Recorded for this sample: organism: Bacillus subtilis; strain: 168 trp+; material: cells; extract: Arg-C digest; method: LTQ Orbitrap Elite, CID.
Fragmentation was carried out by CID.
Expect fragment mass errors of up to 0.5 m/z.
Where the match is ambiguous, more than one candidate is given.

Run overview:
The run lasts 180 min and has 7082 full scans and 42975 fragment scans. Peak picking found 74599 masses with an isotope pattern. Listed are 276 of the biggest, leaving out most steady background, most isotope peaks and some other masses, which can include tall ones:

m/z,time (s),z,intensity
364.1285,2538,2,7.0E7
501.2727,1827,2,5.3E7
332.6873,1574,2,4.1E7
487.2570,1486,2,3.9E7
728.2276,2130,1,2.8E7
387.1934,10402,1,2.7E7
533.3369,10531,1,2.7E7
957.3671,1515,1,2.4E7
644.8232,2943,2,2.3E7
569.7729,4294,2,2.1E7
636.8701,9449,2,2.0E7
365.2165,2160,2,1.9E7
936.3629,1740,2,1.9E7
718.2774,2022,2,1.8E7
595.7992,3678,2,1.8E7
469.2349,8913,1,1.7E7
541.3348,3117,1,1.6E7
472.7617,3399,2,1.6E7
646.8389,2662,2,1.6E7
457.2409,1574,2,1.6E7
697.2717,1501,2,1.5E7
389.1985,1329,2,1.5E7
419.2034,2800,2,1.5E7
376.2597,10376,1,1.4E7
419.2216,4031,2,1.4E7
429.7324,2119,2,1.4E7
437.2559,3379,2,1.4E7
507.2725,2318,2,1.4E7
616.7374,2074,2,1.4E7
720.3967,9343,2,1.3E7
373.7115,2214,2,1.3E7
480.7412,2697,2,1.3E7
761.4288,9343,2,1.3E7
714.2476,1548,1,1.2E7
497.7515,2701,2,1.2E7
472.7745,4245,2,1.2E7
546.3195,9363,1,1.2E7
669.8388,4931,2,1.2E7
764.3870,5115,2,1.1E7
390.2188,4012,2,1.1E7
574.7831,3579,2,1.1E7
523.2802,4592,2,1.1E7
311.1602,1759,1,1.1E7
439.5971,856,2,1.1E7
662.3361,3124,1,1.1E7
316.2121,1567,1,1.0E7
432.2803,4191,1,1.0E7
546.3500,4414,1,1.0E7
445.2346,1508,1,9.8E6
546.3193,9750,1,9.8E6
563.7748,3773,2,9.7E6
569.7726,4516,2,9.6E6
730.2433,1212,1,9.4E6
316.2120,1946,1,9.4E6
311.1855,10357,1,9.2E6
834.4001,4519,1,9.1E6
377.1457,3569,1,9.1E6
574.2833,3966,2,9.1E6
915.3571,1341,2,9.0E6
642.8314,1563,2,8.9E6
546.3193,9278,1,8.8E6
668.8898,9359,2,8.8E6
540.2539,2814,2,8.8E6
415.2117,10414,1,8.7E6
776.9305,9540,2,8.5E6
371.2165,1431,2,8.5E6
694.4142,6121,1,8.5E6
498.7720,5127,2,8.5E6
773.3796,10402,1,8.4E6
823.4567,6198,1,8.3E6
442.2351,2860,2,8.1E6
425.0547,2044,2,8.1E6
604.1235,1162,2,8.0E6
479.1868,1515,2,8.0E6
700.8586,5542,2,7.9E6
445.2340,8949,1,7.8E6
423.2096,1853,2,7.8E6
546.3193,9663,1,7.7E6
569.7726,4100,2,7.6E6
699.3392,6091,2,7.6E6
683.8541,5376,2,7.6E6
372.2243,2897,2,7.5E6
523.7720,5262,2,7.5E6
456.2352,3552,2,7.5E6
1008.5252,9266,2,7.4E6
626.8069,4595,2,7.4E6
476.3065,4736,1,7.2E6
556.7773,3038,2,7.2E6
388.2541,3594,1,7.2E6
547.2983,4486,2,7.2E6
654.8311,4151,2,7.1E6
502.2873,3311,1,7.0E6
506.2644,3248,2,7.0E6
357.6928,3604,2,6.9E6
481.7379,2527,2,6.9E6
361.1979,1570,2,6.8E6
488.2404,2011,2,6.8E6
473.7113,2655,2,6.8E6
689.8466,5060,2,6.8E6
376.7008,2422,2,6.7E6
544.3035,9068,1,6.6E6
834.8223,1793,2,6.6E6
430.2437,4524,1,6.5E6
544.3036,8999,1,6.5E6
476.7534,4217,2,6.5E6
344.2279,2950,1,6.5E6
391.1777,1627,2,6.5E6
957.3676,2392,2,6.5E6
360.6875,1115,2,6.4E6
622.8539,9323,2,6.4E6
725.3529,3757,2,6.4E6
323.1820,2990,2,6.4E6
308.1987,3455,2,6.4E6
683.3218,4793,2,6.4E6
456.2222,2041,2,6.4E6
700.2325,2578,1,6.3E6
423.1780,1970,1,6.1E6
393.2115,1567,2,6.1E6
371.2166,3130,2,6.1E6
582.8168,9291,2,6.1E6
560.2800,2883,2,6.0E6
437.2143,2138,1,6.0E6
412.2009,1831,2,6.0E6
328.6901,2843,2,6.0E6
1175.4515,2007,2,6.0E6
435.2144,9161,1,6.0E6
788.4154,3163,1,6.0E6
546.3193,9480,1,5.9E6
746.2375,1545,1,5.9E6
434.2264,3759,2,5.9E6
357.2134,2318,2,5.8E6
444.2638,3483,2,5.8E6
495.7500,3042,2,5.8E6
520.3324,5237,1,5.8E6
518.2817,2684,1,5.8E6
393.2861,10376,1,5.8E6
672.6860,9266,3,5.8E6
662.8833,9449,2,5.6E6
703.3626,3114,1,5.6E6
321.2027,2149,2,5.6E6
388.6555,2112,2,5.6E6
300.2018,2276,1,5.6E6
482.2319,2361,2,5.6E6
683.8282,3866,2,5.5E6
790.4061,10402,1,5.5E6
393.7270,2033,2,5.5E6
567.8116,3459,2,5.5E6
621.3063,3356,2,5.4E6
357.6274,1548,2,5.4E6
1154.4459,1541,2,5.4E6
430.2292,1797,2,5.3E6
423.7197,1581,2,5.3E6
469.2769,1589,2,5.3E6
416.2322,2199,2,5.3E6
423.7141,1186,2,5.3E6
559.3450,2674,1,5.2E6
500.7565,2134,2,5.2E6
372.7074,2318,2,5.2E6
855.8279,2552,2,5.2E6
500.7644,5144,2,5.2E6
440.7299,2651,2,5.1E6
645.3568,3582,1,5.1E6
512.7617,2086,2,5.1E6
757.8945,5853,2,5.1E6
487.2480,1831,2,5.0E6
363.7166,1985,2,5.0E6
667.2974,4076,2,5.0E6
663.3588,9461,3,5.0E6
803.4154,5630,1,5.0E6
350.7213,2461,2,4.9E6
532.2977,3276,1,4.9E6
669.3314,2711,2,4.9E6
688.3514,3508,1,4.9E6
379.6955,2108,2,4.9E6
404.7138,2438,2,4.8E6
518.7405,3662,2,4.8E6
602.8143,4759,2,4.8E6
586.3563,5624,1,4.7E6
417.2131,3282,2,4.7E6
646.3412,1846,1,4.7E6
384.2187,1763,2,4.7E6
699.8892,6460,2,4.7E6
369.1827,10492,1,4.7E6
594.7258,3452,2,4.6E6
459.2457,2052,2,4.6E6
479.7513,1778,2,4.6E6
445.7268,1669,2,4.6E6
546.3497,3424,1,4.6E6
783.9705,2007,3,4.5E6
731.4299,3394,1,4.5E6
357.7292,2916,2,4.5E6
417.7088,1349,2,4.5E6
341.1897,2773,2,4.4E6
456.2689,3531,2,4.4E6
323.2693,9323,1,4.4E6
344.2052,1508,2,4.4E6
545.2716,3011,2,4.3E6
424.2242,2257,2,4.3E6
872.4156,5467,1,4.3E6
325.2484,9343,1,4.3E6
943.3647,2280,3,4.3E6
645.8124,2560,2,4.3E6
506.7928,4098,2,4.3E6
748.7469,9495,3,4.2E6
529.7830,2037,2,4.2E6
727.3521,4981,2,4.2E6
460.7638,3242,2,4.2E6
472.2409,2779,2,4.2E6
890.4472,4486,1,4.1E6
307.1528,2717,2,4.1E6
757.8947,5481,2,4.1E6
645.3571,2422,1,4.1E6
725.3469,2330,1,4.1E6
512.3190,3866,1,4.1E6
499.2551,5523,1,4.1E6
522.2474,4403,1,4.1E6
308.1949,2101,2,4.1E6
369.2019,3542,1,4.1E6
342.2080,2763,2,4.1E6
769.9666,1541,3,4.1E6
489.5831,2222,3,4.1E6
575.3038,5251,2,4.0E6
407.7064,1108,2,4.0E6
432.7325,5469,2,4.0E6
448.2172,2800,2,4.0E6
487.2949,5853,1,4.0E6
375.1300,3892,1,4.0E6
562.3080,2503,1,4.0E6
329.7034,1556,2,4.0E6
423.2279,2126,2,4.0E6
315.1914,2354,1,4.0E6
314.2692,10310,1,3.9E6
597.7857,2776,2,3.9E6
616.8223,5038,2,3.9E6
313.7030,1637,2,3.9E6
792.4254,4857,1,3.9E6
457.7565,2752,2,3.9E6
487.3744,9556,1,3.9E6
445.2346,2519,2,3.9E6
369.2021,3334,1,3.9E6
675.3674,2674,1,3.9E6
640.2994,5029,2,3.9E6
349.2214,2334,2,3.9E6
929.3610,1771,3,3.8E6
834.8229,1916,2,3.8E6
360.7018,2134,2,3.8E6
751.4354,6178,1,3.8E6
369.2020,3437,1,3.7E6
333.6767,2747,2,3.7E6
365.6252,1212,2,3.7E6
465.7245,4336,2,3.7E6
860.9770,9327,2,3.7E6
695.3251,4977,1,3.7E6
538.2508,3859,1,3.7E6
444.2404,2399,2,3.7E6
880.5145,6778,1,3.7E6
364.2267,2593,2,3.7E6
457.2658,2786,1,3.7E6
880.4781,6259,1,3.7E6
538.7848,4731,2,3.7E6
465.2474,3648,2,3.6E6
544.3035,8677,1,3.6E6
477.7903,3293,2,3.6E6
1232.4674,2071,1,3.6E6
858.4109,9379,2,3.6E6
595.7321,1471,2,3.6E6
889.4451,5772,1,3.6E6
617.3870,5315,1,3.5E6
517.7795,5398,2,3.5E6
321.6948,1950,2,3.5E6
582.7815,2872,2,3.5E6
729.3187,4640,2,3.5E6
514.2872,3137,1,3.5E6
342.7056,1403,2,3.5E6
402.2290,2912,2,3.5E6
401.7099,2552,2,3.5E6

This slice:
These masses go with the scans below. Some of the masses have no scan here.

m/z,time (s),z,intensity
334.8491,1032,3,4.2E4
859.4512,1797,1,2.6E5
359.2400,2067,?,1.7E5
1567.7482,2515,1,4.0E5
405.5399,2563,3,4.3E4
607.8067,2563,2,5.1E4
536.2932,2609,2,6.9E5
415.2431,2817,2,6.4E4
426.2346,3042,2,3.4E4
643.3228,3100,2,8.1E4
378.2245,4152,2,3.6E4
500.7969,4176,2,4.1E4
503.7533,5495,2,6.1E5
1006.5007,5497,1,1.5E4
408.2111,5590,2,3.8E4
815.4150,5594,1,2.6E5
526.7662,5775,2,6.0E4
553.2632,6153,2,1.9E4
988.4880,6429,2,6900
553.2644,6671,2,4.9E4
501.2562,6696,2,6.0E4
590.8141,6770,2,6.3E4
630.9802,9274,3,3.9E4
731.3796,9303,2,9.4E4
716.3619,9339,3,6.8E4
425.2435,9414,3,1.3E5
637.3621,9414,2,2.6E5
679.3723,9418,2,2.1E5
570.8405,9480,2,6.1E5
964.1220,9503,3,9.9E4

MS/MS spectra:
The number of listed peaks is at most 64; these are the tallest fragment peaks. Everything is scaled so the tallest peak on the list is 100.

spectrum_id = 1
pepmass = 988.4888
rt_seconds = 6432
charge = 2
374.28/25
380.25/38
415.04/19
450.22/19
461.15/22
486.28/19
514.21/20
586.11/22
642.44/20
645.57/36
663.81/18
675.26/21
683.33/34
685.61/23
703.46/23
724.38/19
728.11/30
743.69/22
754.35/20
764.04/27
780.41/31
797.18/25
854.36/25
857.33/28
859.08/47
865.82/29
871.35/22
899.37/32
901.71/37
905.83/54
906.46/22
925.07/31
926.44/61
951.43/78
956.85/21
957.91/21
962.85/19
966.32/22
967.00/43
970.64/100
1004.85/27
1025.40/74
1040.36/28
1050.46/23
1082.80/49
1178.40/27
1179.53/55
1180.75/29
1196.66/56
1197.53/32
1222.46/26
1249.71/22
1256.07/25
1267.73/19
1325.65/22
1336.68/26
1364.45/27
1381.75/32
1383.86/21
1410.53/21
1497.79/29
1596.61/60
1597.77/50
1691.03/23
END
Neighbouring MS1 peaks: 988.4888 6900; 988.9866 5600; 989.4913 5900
Plausible peptides:
1) VVGNDKALEVGNADDVLTM[Oxidation] - near certain, 99%
Ion assignments: 380.25 is y3 | 780.41 is y7 | 926.44 is b9 | 951.43 is y9 | 1050.46 is y10 | 1179.53 is y11 | 1196.66 is b12 | 1197.53 is b12 M+1 | 1249.71 is b13-18 | 1267.73 is b13 | 1497.79 is b15

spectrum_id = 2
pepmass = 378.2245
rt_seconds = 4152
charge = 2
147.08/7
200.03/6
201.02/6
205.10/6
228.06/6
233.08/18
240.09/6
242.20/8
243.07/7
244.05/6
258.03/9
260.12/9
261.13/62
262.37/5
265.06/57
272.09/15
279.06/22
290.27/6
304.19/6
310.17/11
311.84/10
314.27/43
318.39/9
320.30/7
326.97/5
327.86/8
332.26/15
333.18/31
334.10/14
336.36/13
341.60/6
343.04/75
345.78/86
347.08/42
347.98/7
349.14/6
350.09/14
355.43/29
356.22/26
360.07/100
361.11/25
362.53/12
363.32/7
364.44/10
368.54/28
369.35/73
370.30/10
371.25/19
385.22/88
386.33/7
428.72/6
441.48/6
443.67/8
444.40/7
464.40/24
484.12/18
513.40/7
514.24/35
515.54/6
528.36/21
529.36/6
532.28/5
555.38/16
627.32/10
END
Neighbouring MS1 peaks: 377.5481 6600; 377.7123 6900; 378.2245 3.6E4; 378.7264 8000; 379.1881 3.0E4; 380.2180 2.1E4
Plausible peptides:
1) AGIELPR - very likely, 95%
Ion assignments: 242.20 is b3 | 272.09 is y2 | 314.27 is y5^2 | 369.35 is precursor-18^2 | 371.25 is b4 | 385.22 is y3 | 386.33 is y3 M+1 | 484.12 is b5 | 514.24 is y4 | 627.32 is y5

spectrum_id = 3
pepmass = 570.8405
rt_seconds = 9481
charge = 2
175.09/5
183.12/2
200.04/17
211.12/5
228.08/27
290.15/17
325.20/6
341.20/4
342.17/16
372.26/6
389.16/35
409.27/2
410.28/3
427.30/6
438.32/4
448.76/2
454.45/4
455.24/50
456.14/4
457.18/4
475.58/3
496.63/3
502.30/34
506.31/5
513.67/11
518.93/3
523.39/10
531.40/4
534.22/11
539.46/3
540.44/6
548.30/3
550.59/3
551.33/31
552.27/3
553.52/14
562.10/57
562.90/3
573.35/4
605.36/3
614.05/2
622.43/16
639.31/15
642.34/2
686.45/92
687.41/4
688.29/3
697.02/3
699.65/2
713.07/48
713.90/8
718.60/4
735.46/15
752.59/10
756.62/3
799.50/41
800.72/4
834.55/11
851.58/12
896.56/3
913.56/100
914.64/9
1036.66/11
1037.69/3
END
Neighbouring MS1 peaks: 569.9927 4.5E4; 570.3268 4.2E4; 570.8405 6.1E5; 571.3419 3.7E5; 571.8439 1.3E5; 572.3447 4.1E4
Plausible peptides:
1) NLNLIALVDR - near certain, 99%
Ion assignments: 175.09 is y1 | 200.04 is a2 | 211.12 is b2-17 | 228.08 is b2 | 290.15 is y2 | 325.20 is b3-17 | 342.17 is b3 | 372.26 is y3-17 | 389.16 is y3 | 427.30 is a4 | 438.32 is b4-17 | 455.24 is b4 | 456.14 is b4 M+1 | 502.30 is y4 | 551.33 is b5-17 | 552.27 is b5-17 M+1 | 562.10 is precursor-18^2 | 573.35 is y5 | 622.43 is b6-17 | 639.31 is b6 | 686.45 is y6 | 687.41 is y6 M+1 | 735.46 is b7-17 | 752.59 is b7 | 799.50 is y7 | 834.55 is b8-17 | 851.58 is b8 | 896.56 is y8-17 | 913.56 is y8 | 914.64 is y8 M+1

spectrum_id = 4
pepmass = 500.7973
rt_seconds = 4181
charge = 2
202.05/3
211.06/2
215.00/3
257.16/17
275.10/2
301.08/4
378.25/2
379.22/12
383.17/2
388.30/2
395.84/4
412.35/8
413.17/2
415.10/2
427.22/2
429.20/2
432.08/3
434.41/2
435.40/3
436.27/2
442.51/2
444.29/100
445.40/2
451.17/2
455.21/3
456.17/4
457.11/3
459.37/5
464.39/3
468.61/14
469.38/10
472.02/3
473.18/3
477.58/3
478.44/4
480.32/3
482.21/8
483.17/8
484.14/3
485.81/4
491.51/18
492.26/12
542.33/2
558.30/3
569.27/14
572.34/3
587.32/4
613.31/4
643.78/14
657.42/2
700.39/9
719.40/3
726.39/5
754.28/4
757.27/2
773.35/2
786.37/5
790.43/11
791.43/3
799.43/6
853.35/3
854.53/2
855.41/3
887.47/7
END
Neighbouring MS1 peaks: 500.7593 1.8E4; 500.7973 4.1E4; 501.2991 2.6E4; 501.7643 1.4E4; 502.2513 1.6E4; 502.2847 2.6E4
Plausible peptides:
1) IPAM[Oxidation]IAIQK - near certain, 99%
Ion assignments: 211.06 is b2 | 257.16 is y2-18 | 275.10 is y2 | 388.30 is y3 | 429.20 is b4 | 444.29 is y8^2 | 459.37 is y4 | 542.33 is b5 | 572.34 is y5 | 613.31 is b6 | 719.40 is y6 | 726.39 is b7 | 773.35 is y7-17 | 790.43 is y7 | 791.43 is y7 M+1 | 887.47 is y8

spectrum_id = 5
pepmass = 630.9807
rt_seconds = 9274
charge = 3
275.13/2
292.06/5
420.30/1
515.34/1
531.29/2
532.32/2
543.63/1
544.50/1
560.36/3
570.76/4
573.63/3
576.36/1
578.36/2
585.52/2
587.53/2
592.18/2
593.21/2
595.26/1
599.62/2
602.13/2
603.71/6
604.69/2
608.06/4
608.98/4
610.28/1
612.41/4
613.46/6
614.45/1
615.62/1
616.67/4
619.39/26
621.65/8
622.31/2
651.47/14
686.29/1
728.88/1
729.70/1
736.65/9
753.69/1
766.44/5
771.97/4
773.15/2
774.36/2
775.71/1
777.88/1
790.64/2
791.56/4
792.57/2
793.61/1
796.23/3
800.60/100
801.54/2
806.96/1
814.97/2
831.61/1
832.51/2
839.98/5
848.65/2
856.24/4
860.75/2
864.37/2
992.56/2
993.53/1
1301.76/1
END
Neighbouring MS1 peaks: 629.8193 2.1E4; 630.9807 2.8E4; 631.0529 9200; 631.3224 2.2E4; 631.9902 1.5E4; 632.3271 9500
Plausible peptides:
1) YQGAGIPLVSDDYLKDH - near certain, 99%
Ion assignments: 292.06 is b2 | 651.47 is y11^2 | 736.65 is y13^2 | 771.97 is y14^2 | 791.56 is y15-18^2 | 800.60 is y15^2

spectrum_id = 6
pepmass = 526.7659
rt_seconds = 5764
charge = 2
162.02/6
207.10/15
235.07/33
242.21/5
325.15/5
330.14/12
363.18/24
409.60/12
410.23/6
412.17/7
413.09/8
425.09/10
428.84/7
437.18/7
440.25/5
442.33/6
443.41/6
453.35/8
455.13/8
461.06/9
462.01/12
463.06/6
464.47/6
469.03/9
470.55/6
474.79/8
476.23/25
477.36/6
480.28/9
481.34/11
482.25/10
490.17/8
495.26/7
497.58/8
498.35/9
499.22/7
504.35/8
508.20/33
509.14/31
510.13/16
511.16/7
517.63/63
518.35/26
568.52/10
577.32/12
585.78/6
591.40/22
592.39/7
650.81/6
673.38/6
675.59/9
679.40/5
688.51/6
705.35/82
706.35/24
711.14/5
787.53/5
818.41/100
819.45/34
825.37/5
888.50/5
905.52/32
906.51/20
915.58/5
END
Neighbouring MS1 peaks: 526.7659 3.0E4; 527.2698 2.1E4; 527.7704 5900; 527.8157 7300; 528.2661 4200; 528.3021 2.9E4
Plausible peptides:
1) FSINDLSEK - near certain, 99%
Ion assignments: 207.10 is a2 | 235.07 is b2 | 330.14 is b3-18 | 363.18 is y3 | 453.35 is y8^2 | 462.01 is b4 | 476.23 is y4 | 477.36 is y4 M+1 | 517.63 is precursor-18^2 | 577.32 is b5 | 591.40 is y5 | 592.39 is y5 M+1 | 673.38 is b6-17 | 705.35 is y6 | 706.35 is y6 M+1 | 818.41 is y7 | 819.45 is y7 M+1 | 905.52 is y8

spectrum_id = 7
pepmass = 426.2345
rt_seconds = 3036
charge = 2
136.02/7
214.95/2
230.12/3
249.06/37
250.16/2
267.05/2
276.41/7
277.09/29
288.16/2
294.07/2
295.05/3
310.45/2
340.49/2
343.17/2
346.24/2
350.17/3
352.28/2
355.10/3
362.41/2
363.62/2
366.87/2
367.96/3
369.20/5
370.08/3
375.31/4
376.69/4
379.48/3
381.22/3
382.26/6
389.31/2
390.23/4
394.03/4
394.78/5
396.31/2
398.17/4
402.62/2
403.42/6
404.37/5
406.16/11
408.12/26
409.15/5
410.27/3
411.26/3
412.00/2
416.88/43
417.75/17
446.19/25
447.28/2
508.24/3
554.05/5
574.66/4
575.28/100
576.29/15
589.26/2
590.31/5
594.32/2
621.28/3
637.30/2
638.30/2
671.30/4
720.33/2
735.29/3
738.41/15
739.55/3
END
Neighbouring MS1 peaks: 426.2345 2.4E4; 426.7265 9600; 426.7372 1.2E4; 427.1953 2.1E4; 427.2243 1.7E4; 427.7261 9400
Plausible peptides:
1) IYEGLTR - near certain, 98%
Ion assignments: 136.02 is imm(Y) | 249.06 is a2 | 277.09 is b2 | 389.31 is y3 | 406.16 is b3 | 416.88 is precursor-18^2 | 446.19 is y4 | 447.28 is y4 M+1 | 575.28 is y5 | 576.29 is b5 | 720.33 is y6-18 | 738.41 is y6 | 739.55 is y6 M+1

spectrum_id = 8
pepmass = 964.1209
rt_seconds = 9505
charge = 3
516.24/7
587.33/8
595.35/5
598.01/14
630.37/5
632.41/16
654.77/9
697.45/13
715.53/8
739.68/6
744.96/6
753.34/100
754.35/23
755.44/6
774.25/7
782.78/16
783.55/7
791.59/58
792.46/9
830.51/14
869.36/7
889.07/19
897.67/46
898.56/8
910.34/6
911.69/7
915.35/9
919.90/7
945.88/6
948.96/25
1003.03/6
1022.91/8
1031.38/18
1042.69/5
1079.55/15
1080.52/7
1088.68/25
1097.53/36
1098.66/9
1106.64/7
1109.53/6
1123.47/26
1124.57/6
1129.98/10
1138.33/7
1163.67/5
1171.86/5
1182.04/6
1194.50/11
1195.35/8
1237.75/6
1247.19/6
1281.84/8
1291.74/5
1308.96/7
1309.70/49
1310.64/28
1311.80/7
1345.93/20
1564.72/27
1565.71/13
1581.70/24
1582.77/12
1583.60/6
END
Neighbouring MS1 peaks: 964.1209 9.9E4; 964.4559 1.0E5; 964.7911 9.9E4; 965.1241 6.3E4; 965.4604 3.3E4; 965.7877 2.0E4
Plausible peptides: none found

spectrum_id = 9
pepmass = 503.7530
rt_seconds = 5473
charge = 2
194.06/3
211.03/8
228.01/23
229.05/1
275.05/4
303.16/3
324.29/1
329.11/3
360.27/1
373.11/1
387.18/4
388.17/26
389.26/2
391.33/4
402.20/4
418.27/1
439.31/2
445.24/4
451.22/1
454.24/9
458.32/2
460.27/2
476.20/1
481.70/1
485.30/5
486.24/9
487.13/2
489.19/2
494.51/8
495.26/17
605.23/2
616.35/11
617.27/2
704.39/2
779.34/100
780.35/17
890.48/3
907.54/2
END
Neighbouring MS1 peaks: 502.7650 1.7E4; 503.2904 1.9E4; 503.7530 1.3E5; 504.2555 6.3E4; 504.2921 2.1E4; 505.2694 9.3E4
Plausible peptides:
1) VQYDVVFH - near certain, 99%
Ion assignments: 211.03 is b2-17 | 228.01 is b2 | 303.16 is y2 | 391.33 is b3 | 402.20 is y3 | 445.24 is y7-18^2 | 454.24 is y7^2 | 494.51 is precursor-18^2 | 605.23 is b5 | 616.35 is y5 | 617.27 is y5 M+1 | 704.39 is b6 | 779.34 is y6 | 780.35 is y6 M+1 | 890.48 is y7-17

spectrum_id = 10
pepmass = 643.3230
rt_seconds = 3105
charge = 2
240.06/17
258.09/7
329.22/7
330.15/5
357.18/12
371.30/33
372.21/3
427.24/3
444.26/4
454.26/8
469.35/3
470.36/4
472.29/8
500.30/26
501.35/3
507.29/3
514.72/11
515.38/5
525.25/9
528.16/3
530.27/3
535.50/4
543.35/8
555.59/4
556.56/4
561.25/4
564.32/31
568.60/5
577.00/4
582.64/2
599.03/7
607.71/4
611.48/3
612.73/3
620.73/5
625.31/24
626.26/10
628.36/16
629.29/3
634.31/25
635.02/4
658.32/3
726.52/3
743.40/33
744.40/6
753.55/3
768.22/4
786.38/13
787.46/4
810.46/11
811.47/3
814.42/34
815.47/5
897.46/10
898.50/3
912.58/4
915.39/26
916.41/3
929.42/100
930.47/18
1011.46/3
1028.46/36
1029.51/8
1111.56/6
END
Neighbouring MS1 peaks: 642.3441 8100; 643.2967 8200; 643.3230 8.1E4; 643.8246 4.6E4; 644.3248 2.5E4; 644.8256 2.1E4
Plausible peptides:
1) ASVVDADQEPVR - near certain, 99%
Ion assignments: 240.06 is b3-18 | 258.09 is b3 | 329.22 is a4 | 357.18 is b4 | 371.30 is y3 | 444.26 is a5 | 454.26 is b5-18 | 472.29 is b5 | 500.30 is y4 | 501.35 is y4 M+1 | 514.72 is y9^2 | 525.25 is b6-18 | 543.35 is b6 | 564.32 is y10^2 | 628.36 is y5 | 629.29 is y5 M+1 | 634.31 is precursor-18^2 | 658.32 is b7 | 743.40 is y6 | 744.40 is y6 M+1 | 786.38 is b8 | 787.46 is b8 M+1 | 814.42 is y7 | 815.47 is y7 M+1 | 897.46 is b9-18 | 915.39 is b9 | 916.41 is b9 M+1 | 929.42 is y8 | 930.47 is y8 M+1 | 1011.46 is y9-17 | 1028.46 is y9 | 1029.51 is y9 M+1 | 1111.56 is b11

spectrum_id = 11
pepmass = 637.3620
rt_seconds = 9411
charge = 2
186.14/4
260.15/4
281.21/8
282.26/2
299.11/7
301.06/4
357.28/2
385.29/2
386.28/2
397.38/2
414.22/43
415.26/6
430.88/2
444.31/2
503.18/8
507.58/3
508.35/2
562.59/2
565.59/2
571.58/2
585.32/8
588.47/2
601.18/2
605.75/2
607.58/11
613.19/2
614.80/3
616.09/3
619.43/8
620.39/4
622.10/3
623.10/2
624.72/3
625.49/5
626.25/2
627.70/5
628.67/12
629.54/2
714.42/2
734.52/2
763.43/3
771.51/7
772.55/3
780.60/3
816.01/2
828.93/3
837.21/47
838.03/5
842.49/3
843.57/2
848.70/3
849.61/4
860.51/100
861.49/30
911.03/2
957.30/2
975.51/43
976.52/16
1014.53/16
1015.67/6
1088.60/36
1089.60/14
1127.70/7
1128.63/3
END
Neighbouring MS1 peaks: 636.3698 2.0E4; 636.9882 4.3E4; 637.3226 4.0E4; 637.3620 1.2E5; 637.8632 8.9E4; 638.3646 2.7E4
Plausible peptides:
1) GKIDPFINELK - near certain, 99%
Ion assignments: 186.14 is b2 | 260.15 is y2 | 281.21 is b3-18 | 299.11 is b3 | 386.28 is a4 | 414.22 is b4 | 415.26 is b4 M+1 | 430.88 is y7^2 | 503.18 is y4 | 628.67 is precursor-18^2 | 763.43 is y6 | 771.51 is b7 | 772.55 is b7 M+1 | 842.49 is y7-18 | 843.57 is y7-18 M+1 | 860.51 is y7 | 861.49 is y7 M+1 | 975.51 is y8 | 976.52 is y8 M+1 | 1014.53 is b9 | 1015.67 is b9 M+1 | 1088.60 is y9 | 1089.60 is y9 M+1 | 1127.70 is b10 | 1128.63 is b10 M+1

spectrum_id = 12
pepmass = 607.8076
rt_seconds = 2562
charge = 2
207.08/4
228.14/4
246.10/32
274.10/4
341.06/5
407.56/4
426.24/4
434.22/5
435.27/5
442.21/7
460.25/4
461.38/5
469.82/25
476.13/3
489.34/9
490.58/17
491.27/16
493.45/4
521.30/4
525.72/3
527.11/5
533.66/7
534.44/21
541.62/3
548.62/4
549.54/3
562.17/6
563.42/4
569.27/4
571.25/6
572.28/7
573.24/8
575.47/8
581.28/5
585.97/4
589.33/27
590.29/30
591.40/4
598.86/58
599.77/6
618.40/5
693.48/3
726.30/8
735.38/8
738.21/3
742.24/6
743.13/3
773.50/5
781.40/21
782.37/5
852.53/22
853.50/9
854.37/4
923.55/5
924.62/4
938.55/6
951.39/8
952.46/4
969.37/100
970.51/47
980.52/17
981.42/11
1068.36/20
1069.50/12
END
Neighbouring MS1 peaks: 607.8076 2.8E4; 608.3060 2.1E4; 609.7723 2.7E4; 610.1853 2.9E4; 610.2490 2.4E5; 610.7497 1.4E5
Plausible peptides:
1) FSGAAYEKDVK - near certain, 99%
Ion assignments: 207.08 is a2 | 228.14 is y2-18 | 246.10 is y2 | 274.10 is b3-18 | 434.22 is b5 | 489.34 is y4 | 490.58 is y9^2 | 534.44 is y10^2 | 569.27 is a6 | 598.86 is precursor-18^2 | 618.40 is y5 | 726.30 is b7 | 781.40 is y6 | 782.37 is y6 M+1 | 852.53 is y7 | 853.50 is y7 M+1 | 854.37 is b8 | 923.55 is y8 | 924.62 is y8 M+1 | 951.39 is b9-18 | 969.37 is b9 | 970.51 is b9 M+1 | 980.52 is y9 | 981.42 is y9 M+1 | 1068.36 is b10 | 1069.50 is b10 M+1

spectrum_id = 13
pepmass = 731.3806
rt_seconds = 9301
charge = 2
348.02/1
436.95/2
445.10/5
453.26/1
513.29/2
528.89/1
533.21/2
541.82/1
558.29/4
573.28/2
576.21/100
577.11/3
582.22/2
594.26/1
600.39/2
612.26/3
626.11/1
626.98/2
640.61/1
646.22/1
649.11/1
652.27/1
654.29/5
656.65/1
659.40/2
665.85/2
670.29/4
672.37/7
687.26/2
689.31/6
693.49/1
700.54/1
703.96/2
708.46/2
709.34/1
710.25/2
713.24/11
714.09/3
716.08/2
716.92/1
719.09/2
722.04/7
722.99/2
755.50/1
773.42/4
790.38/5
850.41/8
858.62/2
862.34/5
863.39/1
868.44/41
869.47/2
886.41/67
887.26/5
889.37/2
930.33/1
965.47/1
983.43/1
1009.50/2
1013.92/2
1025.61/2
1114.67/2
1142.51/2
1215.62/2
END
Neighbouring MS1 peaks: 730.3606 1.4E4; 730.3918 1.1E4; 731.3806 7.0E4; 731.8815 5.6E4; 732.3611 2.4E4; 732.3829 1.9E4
Plausible peptides:
1) ESKVEVTIPMTDL - near certain, 99%
Ion assignments: 576.21 is y5 | 577.11 is y5 M+1 | 654.29 is b6-18 | 665.85 is b12^2 | 672.37 is b6 | 689.31 is y6 | 773.42 is b7 | 790.38 is y7 | 868.44 is b8-18 | 886.41 is b8 | 887.26 is b8 M+1 | 889.37 is y8 | 1114.67 is b10

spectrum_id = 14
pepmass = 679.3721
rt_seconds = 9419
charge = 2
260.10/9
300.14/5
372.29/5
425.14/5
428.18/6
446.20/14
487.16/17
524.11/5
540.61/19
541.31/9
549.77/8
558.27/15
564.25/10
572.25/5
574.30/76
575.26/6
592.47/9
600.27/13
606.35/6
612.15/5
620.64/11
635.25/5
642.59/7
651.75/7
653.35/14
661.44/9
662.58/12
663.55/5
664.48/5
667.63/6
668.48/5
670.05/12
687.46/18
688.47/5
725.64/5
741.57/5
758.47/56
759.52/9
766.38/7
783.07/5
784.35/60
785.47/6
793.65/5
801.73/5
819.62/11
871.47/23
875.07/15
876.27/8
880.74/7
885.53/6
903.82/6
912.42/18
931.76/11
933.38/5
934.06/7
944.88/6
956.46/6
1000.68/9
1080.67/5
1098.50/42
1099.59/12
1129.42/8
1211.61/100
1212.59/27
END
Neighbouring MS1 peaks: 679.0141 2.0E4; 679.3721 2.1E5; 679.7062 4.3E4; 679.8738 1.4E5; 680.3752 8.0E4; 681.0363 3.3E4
Plausible peptides:
1) IDEELALKWLQ - near certain, 99%
Ion assignments: 260.10 is y2 | 428.18 is y3-18 | 446.20 is y3 | 487.16 is b4 | 549.77 is b9^2 | 572.25 is a5 | 574.30 is y4 | 575.26 is y4 M+1 | 600.27 is b5 | 653.35 is b6-18 | 687.46 is y5 | 688.47 is y5 M+1 | 758.47 is y6 | 759.52 is y6 M+1 | 766.38 is b7-18 | 784.35 is b7 | 785.47 is b7 M+1 | 871.47 is y7 | 912.42 is b8 | 1000.68 is y8 | 1080.67 is b9-18 | 1098.50 is b9 | 1099.59 is b9 M+1 | 1211.61 is b10 | 1212.59 is b10 M+1

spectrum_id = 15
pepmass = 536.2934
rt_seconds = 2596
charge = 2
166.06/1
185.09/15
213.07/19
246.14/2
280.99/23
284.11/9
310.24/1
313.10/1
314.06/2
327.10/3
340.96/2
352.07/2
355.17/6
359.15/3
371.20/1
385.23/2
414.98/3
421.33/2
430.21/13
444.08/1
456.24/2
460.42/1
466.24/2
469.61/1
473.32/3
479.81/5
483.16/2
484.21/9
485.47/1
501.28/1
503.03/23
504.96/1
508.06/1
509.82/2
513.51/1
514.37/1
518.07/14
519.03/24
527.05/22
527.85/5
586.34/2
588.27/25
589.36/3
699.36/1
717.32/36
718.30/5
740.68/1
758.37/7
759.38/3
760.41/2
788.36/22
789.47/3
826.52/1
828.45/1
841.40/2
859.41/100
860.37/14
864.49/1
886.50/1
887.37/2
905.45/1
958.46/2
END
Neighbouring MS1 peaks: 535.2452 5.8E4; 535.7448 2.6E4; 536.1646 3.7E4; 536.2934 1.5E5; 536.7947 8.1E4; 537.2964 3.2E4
Plausible peptides:
1) IVAAEDNIAR - near certain, 99%
Ion assignments: 185.09 is a2 | 213.07 is b2 | 246.14 is y2 | 284.11 is b3 | 327.10 is a4 | 355.17 is b4 | 359.15 is y3 | 430.21 is y8^2 | 473.32 is y4 | 479.81 is y9^2 | 484.21 is b5 | 527.05 is precursor-18^2 | 588.27 is y5 | 589.36 is y5 M+1 | 717.32 is y6 | 718.30 is y6 M+1 | 788.36 is y7 | 789.47 is y7 M+1 | 841.40 is y8-18 | 859.41 is y8 | 860.37 is y8 M+1 | 958.46 is y9

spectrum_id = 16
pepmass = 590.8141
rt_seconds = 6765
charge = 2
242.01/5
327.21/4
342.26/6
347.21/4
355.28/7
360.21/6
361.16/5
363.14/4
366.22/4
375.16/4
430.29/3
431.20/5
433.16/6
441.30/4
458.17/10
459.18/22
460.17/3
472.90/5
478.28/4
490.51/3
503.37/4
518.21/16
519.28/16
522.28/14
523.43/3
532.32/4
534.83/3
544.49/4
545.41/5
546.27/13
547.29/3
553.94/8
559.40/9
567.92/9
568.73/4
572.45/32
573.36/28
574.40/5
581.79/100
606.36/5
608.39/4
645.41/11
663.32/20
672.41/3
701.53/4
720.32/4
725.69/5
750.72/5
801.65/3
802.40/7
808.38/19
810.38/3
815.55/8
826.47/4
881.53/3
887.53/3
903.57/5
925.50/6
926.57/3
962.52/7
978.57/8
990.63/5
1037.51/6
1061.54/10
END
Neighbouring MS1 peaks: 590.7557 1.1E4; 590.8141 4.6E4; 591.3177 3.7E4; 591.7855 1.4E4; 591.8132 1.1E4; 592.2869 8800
Plausible peptides:
1) ALGLYGNITSAT - near certain, 99%
Ion assignments: 327.21 is a4 | 355.28 is b4 | 518.21 is b5 | 581.79 is precursor-18^2 | 606.36 is y6 | 663.32 is y7 | 672.41 is b7-17 | 802.40 is b8 | 808.38 is y8-18 | 826.47 is y8 | 903.57 is b9 | 962.52 is a10 | 990.63 is b10 | 1061.54 is b11

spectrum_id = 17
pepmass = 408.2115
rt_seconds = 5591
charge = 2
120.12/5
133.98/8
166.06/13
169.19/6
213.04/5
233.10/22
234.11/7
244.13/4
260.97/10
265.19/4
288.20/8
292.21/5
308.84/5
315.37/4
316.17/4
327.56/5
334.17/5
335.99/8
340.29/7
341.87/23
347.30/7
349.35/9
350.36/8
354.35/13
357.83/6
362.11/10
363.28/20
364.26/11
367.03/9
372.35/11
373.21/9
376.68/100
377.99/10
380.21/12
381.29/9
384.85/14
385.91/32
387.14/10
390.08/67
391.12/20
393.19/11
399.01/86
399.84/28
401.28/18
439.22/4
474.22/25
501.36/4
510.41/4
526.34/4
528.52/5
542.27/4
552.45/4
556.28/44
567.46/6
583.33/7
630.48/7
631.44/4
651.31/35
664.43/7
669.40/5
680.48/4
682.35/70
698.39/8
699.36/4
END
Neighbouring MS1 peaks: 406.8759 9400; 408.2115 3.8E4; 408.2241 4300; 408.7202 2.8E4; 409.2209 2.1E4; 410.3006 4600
Plausible peptides:
1) LDLPSGVD - very likely, 95%
Ion assignments: 133.98 is y1 | 233.10 is y2 | 399.01 is precursor-18^2 | 439.22 is b4 | 474.22 is y5 | 526.34 is b5 | 583.33 is b6 | 664.43 is b7-18 | 682.35 is b7

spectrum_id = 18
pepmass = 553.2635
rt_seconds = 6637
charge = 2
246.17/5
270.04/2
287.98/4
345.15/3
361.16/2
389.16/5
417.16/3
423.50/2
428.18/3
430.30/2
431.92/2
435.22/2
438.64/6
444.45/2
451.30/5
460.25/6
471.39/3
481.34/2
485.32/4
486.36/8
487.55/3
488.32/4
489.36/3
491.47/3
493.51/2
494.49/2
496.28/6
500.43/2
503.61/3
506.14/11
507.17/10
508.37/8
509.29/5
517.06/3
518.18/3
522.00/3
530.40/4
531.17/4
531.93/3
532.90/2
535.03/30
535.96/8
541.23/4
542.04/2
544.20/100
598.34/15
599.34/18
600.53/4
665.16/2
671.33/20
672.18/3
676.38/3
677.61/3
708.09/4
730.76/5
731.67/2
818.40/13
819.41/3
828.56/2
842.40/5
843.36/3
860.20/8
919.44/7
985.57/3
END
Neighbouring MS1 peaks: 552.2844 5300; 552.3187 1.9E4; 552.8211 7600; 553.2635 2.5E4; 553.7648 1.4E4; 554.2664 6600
Plausible peptides:
1) ADTFYFDVK - near certain, 99%
Ion assignments: 246.17 is y2 | 270.04 is b3-18 | 361.16 is y3 | 417.16 is b4-18 | 435.22 is b4 | 544.20 is precursor-18^2 | 598.34 is b5 | 671.33 is y5 | 672.18 is y5 M+1 | 818.40 is y6 | 819.41 is y6 M+1 | 842.40 is b7-18 | 843.36 is b7-18 M+1 | 860.20 is b7 | 919.44 is y7

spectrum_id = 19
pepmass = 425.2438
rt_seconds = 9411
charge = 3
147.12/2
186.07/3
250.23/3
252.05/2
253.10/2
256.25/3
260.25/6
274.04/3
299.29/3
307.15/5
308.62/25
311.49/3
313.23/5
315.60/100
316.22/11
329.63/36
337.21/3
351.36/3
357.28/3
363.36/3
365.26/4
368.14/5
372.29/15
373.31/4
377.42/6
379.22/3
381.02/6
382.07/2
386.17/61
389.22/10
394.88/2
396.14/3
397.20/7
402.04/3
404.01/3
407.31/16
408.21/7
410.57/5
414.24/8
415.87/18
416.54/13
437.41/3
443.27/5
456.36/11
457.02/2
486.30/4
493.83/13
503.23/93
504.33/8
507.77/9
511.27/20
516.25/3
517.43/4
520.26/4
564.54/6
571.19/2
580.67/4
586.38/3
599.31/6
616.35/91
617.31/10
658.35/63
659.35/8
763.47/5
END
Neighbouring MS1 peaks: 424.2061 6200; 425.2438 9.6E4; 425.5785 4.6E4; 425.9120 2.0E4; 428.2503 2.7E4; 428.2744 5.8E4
Same neutral mass as scan 11, at another charge and at about the same time. Shared peaks include that scan's b2, b3, b4, y2, y4 and y6.
Plausible peptides:
1) GKIDPFINELK - near certain, 99%
Ion assignments: 147.12 is y1 | 186.07 is b2 | 260.25 is y2 | 299.29 is b3 | 308.62 is y5^2 | 329.63 is b6^2 | 372.29 is y3-17 | 373.31 is y3-17 M+1 | 386.17 is b7^2 | 389.22 is y3 | 397.20 is b4-17 | 414.24 is b4 | 443.27 is b8^2 | 503.23 is y4 | 504.33 is y4 M+1 | 507.77 is b9^2 | 511.27 is b5 | 616.35 is y5 | 617.31 is y5 M+1 | 658.35 is b6 | 659.35 is b6 M+1 | 763.47 is y6

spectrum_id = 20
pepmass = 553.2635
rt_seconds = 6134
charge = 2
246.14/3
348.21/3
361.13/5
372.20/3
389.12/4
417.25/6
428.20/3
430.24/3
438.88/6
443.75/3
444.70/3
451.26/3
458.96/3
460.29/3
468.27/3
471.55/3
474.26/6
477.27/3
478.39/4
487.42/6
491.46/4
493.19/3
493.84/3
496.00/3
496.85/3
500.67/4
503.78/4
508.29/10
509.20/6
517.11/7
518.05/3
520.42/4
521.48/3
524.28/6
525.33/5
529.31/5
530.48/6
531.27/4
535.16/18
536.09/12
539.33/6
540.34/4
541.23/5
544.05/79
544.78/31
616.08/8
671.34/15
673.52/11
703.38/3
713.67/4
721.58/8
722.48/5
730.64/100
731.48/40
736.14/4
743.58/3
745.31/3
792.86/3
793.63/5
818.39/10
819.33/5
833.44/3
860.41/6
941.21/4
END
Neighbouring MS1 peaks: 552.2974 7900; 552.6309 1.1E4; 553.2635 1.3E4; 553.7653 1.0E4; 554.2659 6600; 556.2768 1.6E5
Same precursor as scan 18, but 8 min earlier. Shared peaks include that scan's b7, y2, y3, y5 and y6.
Plausible peptides:
1) ADTFYFDVK - near certain, 99%
Ion assignments: 246.14 is y2 | 361.13 is y3 | 417.25 is b4-18 | 508.29 is y4 | 544.05 is precursor-18^2 | 671.34 is y5 | 745.31 is b6 | 818.39 is y6 | 819.33 is y6 M+1 | 860.41 is b7

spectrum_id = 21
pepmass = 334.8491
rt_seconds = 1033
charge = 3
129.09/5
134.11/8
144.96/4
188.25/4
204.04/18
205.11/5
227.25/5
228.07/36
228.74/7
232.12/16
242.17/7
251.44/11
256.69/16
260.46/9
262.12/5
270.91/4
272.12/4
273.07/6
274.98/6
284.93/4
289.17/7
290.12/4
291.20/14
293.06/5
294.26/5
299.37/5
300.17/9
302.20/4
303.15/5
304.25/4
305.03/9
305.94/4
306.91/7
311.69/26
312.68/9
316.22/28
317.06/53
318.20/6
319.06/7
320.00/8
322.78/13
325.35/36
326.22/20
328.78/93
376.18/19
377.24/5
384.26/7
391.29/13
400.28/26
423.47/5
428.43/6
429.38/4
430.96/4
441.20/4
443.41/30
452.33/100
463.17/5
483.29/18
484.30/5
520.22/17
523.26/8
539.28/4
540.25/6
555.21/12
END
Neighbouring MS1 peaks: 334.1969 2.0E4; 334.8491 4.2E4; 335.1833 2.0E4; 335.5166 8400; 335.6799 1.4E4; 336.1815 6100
Plausible peptides:
1) VGRGIGSGN[Deamidated]GK - very likely, 95%
Ion assignments: 204.04 is y2 | 232.12 is y5^2 | 260.46 is y6^2 | 317.06 is y7^2 | 319.06 is y3 | 328.78 is precursor-18^3 | 376.18 is y4 | 377.24 is y4 M+1 | 391.29 is b9-18^2 | 400.28 is b9^2 | 452.33 is y10^2 | 463.17 is y5 | 483.29 is b5 | 484.30 is b5 M+1 | 520.22 is y6 | 540.25 is b6

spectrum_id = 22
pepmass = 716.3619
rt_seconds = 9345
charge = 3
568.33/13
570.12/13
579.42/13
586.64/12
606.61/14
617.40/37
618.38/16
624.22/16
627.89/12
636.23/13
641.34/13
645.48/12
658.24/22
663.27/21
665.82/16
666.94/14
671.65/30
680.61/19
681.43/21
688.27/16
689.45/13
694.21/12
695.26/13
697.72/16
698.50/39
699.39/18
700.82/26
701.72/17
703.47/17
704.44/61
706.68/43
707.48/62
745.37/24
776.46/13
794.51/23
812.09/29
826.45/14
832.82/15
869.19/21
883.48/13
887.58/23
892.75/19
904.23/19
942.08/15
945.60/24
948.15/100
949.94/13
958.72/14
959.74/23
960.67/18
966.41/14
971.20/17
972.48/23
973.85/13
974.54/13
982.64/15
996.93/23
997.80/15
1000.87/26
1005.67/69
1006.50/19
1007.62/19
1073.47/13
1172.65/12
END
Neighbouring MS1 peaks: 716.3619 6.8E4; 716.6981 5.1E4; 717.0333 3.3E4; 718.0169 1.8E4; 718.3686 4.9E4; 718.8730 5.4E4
Plausible peptides:
1) HDSASNISYSLNIKGLGNEK - near certain, 99%
Ion assignments: 617.40 is y6 | 618.38 is y6 M+1 | 645.48 is b12^2 | 745.37 is y7 | 794.51 is b15^2 | 869.19 is y16^2 | 948.15 is y18^2 | 972.48 is y9 | 1000.87 is b19^2 | 1005.67 is y19^2 | 1172.65 is y11

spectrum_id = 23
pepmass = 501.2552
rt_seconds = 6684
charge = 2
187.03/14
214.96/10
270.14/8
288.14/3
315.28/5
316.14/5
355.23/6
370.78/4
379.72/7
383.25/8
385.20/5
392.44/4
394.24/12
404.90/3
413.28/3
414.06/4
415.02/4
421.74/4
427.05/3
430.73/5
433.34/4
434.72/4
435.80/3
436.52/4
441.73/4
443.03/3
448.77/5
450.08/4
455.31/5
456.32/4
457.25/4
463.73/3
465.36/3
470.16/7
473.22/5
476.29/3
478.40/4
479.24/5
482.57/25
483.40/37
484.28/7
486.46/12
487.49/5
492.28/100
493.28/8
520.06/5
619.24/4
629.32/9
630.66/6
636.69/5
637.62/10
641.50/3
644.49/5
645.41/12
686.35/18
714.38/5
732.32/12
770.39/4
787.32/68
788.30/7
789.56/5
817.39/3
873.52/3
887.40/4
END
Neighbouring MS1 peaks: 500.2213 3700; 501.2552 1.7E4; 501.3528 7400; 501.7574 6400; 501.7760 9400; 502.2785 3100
Plausible peptides:
1) DVTGFVLGGH - near certain, 99%
Ion assignments: 187.03 is a2 | 214.96 is b2 | 270.14 is y3 | 288.14 is a3 | 355.23 is b4-18 | 383.25 is y4 | 394.24 is y8^2 | 492.28 is precursor-18^2 | 619.24 is b6 | 629.32 is y6 | 686.35 is y7 | 714.38 is b7-18 | 732.32 is b7 | 787.32 is y8 | 788.30 is y8 M+1

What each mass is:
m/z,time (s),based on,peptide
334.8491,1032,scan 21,VGRGIGSGN[Deamidated]GK
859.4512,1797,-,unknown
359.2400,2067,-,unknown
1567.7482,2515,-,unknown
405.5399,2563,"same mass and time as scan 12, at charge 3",FSGAAYEKDVK
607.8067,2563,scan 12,FSGAAYEKDVK
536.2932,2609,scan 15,IVAAEDNIAR
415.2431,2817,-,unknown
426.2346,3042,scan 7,IYEGLTR
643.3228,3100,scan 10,ASVVDADQEPVR
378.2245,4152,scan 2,AGIELPR
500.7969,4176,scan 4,IPAM[Oxidation]IAIQK
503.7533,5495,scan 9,VQYDVVFH
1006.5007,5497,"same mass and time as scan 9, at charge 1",VQYDVVFH
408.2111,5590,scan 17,LDLPSGVD
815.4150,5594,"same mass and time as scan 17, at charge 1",LDLPSGVD
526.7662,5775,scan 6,FSINDLSEK
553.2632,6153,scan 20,ADTFYFDVK
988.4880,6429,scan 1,VVGNDKALEVGNADDVLTM[Oxidation]
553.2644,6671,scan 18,ADTFYFDVK
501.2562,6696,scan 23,DVTGFVLGGH
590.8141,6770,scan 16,ALGLYGNITSAT
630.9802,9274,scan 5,YQGAGIPLVSDDYLKDH
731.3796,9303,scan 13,ESKVEVTIPMTDL
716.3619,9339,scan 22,HDSASNISYSLNIKGLGNEK
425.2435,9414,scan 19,GKIDPFINELK
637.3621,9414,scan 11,GKIDPFINELK
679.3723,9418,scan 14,IDEELALKWLQ
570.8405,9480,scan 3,NLNLIALVDR
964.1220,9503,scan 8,unknown